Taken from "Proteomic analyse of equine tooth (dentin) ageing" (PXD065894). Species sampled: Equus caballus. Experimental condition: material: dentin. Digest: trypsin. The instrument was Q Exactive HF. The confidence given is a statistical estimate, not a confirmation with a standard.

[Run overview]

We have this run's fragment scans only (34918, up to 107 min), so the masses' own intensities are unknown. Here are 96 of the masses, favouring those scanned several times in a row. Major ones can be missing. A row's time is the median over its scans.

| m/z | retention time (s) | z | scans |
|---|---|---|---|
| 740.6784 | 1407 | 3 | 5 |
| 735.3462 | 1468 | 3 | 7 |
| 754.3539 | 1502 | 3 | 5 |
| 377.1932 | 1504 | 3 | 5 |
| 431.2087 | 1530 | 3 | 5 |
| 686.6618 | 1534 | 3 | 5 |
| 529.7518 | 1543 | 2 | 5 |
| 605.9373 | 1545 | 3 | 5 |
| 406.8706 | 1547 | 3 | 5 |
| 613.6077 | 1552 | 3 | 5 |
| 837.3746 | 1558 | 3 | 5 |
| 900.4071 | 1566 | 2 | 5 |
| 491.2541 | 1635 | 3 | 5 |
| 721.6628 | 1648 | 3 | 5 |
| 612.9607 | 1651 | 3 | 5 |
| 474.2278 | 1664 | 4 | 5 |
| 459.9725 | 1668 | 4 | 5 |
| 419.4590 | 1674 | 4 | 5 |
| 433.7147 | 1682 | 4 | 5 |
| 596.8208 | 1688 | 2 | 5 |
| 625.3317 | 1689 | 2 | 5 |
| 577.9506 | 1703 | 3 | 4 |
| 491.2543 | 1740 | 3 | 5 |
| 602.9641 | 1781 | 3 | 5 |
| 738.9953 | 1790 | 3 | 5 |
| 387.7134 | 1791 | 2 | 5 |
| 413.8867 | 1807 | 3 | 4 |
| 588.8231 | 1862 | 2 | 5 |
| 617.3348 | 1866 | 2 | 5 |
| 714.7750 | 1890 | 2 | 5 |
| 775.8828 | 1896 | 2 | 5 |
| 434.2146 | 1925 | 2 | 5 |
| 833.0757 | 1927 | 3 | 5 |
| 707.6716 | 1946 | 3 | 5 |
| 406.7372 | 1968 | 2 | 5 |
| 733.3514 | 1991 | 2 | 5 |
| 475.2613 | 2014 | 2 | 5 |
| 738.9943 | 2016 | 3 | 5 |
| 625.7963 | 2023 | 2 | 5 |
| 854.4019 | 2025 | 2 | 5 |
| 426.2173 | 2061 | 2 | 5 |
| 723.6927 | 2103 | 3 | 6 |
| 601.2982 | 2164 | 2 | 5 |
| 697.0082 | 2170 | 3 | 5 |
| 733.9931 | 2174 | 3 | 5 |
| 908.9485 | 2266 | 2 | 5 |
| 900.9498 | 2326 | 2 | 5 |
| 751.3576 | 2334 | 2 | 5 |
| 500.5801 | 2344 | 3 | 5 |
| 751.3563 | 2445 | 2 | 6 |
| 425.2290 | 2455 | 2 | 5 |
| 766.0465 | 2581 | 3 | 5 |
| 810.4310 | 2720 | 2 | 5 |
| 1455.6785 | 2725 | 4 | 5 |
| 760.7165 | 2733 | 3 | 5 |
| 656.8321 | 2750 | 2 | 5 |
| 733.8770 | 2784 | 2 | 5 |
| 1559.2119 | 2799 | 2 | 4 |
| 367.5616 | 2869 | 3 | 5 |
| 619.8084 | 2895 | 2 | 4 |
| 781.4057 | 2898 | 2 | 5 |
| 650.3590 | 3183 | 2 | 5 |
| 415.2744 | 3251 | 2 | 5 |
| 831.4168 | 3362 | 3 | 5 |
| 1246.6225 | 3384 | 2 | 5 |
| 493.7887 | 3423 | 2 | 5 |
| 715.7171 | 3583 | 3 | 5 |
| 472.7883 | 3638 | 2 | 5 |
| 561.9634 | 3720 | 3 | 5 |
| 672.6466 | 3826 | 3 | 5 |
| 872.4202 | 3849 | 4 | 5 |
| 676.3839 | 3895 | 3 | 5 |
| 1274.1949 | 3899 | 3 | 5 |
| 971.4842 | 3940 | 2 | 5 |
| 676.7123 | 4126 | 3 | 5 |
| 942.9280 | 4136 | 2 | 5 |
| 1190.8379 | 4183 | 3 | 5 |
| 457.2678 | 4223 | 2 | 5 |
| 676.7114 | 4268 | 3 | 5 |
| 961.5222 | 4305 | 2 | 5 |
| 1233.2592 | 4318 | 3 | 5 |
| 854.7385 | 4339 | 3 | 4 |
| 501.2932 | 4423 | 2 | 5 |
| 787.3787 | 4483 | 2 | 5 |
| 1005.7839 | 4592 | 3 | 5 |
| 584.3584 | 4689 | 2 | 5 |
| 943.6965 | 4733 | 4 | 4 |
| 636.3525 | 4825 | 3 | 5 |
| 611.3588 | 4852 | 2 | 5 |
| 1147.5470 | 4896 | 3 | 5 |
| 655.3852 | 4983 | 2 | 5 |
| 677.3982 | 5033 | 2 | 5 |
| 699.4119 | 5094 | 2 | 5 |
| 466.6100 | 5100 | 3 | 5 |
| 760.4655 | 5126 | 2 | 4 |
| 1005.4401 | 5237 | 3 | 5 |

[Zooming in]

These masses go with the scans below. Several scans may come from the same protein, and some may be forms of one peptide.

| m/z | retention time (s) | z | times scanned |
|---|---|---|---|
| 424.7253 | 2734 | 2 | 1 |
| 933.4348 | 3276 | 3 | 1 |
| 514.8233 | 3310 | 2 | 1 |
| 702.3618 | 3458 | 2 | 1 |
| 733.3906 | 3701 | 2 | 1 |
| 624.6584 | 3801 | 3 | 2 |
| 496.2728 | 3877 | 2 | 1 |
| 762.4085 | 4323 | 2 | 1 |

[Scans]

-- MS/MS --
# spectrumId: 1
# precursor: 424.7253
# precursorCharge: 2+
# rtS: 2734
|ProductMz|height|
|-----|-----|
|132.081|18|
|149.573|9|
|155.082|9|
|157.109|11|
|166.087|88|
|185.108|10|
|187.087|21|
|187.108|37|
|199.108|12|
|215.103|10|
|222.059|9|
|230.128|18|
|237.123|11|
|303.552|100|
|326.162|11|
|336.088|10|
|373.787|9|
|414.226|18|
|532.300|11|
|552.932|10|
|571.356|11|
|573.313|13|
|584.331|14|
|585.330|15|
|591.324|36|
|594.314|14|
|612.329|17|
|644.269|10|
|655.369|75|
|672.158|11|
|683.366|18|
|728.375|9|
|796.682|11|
Peptide: AWRPTAF (0.95)
From: Alpha-1-B glycoprotein (A1BG, F6VJR6)
Annotation: 166.087 y1, 237.123 y2, 591.324 y5, 414.226 b3, 612.329 b5, 683.366 b6, 573.313 y5-18, 594.314 b5-18, 230.128 a2, 584.331 a5, 655.369 a6

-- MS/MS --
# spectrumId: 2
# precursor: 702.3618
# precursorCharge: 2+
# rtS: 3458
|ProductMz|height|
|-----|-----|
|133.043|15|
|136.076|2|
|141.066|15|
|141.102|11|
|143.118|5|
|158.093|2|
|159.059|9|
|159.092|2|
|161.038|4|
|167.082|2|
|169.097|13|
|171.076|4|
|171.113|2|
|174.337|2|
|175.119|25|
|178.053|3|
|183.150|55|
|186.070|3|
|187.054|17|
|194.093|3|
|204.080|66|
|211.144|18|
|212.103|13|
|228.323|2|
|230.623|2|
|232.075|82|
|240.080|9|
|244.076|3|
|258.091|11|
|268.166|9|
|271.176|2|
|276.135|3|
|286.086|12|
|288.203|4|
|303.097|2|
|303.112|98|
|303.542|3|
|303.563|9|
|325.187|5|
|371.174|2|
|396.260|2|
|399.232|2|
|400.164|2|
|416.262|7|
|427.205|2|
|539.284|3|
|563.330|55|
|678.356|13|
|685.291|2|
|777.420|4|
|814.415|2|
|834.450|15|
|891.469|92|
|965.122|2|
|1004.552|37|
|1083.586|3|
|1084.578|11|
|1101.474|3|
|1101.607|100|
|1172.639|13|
Peptide: C[+57.0215]AAPLGGVDFQLR (0.99)
From: Alpha-1-B glycoprotein (A1BG, F6VJR6)
Annotation: 175.119 y1, 288.203 y2, 416.262 y3, 563.330 y4, 678.356 y5, 777.420 y6, 834.450 y7, 891.469 y8, 1004.552 y9, 1101.607 y10, 1172.639 y11, 232.075 b2, 303.112 b3, 400.164 b4, 158.093 y1-17, 271.176 y2-17, 399.232 y3-17, 1083.586 y10-18, 1084.578 y10-17, 133.043 a1, 204.080 a2, 141.102 internal AP-28, 143.118 internal LG-28, 169.097 internal AP, 171.113 internal LG, 183.150 internal PL-28, 211.144 internal PL, 268.166 internal PLG, 276.135 internal FQ, 325.187 internal PLGG, 539.284 internal PLGGVD

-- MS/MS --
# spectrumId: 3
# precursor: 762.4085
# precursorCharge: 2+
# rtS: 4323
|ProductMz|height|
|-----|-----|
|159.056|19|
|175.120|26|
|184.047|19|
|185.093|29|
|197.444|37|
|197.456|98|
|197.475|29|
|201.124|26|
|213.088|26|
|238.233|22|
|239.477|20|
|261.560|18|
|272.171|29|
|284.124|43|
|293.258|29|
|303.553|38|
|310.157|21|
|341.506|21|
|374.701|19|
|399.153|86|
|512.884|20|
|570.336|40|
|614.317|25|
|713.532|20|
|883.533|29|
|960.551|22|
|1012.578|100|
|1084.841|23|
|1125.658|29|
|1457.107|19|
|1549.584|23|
Peptide: DPADIESILALNPR (0.99)
From: Dihydropyrimidine dehydrogenase [NADP(+)] (DPYD, A0A9L0RNT1)
Annotation: 175.120 y1, 272.171 y2, 570.336 y5, 883.533 y8, 1012.578 y9, 1125.658 y10, 213.088 b2, 284.124 b3, 399.153 b4, 185.093 a2, 201.124 internal SI

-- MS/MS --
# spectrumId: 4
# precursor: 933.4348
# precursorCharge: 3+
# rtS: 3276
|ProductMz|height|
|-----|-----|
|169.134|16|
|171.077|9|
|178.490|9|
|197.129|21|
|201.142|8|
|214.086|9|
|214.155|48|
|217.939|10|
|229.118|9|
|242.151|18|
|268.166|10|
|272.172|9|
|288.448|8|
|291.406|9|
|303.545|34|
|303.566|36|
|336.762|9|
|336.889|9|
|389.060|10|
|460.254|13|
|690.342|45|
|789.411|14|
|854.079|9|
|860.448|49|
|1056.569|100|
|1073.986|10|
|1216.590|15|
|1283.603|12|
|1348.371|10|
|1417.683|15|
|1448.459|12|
Peptide: QIIDEEETQFM[+15.9949]SNC[+57.0215]PVAVTESTPR as its M+1 isotope (0.90)
From: Spondin-1 (SPON1, F6TRQ6)
Annotation: 272.172 y2, 460.254 y4, 690.342 y6, 789.411 y7, 860.448 y8, 1056.569 y10, 1216.590 y11, 1417.683 y13, 242.151 b2, 214.155 a2, 169.134 internal PV-28, 197.129 internal PV, 229.118 internal ID, 268.166 internal PVA

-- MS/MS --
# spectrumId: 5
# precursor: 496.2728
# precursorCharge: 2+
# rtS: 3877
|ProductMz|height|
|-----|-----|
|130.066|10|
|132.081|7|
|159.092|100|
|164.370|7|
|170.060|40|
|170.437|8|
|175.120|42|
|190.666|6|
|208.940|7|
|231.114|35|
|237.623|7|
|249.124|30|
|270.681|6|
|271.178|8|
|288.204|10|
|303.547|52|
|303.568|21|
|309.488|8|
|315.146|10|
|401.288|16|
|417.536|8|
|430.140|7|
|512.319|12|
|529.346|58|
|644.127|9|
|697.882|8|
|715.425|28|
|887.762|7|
Peptide: EFWQLLR (0.99)
From: Transcobalamin-2 (TCN2, A0A9L0TR27)
Annotation: 175.120 y1, 288.204 y2, 401.288 y3, 529.346 y4, 715.425 y5, 271.178 y2-17, 512.319 y4-17, 249.124 a2, 315.146 internal WQ, 159.092 Imm-W

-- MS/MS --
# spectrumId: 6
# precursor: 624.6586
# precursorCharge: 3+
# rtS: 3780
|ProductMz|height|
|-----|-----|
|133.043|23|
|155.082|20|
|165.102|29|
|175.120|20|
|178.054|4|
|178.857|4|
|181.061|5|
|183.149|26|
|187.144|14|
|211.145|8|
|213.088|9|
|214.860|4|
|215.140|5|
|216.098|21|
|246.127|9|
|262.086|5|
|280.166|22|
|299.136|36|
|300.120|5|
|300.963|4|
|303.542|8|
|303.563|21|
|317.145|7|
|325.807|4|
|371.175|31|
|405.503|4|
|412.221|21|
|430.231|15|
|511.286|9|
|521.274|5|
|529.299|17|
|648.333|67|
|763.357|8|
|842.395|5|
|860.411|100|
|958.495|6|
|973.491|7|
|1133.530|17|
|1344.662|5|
Peptide: SQTIVPIC[+57.0215]LPDSGLSER (0.99)
From: Vitamin K-dependent protein C (PROC, A0A5F5PZL5)
Annotation: 175.120 y1, 648.333 y6, 763.357 y7, 860.411 y8, 973.491 y9, 1133.530 y10, 216.098 b2, 317.145 b3, 430.231 b4, 529.299 b5, 842.395 y8-18, 299.136 b3-18, 300.120 b3-17, 412.221 b4-18, 511.286 b5-18, 183.149 internal PI-28, 187.144 internal TI-28, 211.145 internal PI, 213.088 internal PD, 215.140 internal TI, 371.175 internal PIC[+57.0215], 133.043 Imm-C(cam)

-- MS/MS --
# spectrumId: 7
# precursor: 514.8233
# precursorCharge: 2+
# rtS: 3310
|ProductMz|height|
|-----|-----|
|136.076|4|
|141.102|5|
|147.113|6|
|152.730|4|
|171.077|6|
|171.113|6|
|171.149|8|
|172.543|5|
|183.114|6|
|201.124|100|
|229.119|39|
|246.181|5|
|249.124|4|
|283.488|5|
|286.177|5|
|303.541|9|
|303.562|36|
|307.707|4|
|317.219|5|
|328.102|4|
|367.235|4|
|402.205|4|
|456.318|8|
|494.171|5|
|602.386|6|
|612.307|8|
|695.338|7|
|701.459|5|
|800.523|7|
Peptide: DLVVATIAVK (0.99)
From: Bifunctional purine biosynthesis protein ATIC (ATIC, F7C555)
Annotation: 147.113 y1, 246.181 y2, 317.219 y3, 602.386 y6, 701.459 y7, 800.523 y8, 229.119 b2, 201.124 a2, 171.113 internal VA, 286.177 internal ATI

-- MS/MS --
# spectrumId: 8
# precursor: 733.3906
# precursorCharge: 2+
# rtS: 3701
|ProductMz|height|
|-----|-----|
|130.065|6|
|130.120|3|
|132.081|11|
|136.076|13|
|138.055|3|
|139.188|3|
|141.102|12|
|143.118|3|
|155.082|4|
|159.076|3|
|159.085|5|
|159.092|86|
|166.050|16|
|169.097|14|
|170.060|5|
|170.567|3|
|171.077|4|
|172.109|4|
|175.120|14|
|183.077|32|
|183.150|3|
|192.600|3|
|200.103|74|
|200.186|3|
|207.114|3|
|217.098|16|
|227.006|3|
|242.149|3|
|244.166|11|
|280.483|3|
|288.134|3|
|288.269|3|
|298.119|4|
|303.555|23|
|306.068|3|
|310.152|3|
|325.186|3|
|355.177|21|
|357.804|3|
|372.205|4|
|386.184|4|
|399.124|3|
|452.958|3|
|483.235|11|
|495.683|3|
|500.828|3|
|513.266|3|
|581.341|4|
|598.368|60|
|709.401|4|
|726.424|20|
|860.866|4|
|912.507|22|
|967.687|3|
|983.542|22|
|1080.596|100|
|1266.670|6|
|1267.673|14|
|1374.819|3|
Peptide: AQWPAWQPLNVR (0.99)
From: Spondin-1 (SPON1, F6TRQ6)
Annotation: 175.120 y1, 598.368 y5, 726.424 y6, 912.507 y7, 983.542 y8, 1080.596 y9, 1266.670 y10, 200.103 b2, 386.184 b3, 483.235 b4, 581.341 y5-17, 709.401 y6-17, 183.077 b2-17, 172.109 a2, 141.102 internal PA-28, 169.097 internal PA, 325.186 internal PLN, 355.177 internal WPA, 159.092 Imm-W

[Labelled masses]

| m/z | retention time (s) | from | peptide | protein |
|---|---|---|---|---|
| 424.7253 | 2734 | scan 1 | AWRPTAF | A1BG |
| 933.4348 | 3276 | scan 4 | QIIDEEETQFM[+15.9949]SNC[+57.0215]PVAVTESTPR as its M+1 isotope | SPON1 |
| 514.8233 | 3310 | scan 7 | DLVVATIAVK | ATIC |
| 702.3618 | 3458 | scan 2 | C[+57.0215]AAPLGGVDFQLR | A1BG |
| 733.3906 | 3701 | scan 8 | AQWPAWQPLNVR | SPON1 |
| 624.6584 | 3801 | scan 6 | SQTIVPIC[+57.0215]LPDSGLSER | PROC |
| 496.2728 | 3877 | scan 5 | EFWQLLR | TCN2 |
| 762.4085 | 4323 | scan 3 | DPADIESILALNPR | DPYD |

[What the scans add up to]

- Scans 1 and 2: 2 peptides of Alpha-1-B glycoprotein (A1BG, F6VJR6). These scans cover residues 235-247 and 485-491 of its 506 residues.
- Scans 4 and 8: 2 peptides of Spondin-1 (SPON1, F6TRQ6). These scans cover residues 132-155 and 304-315 of its 824 residues.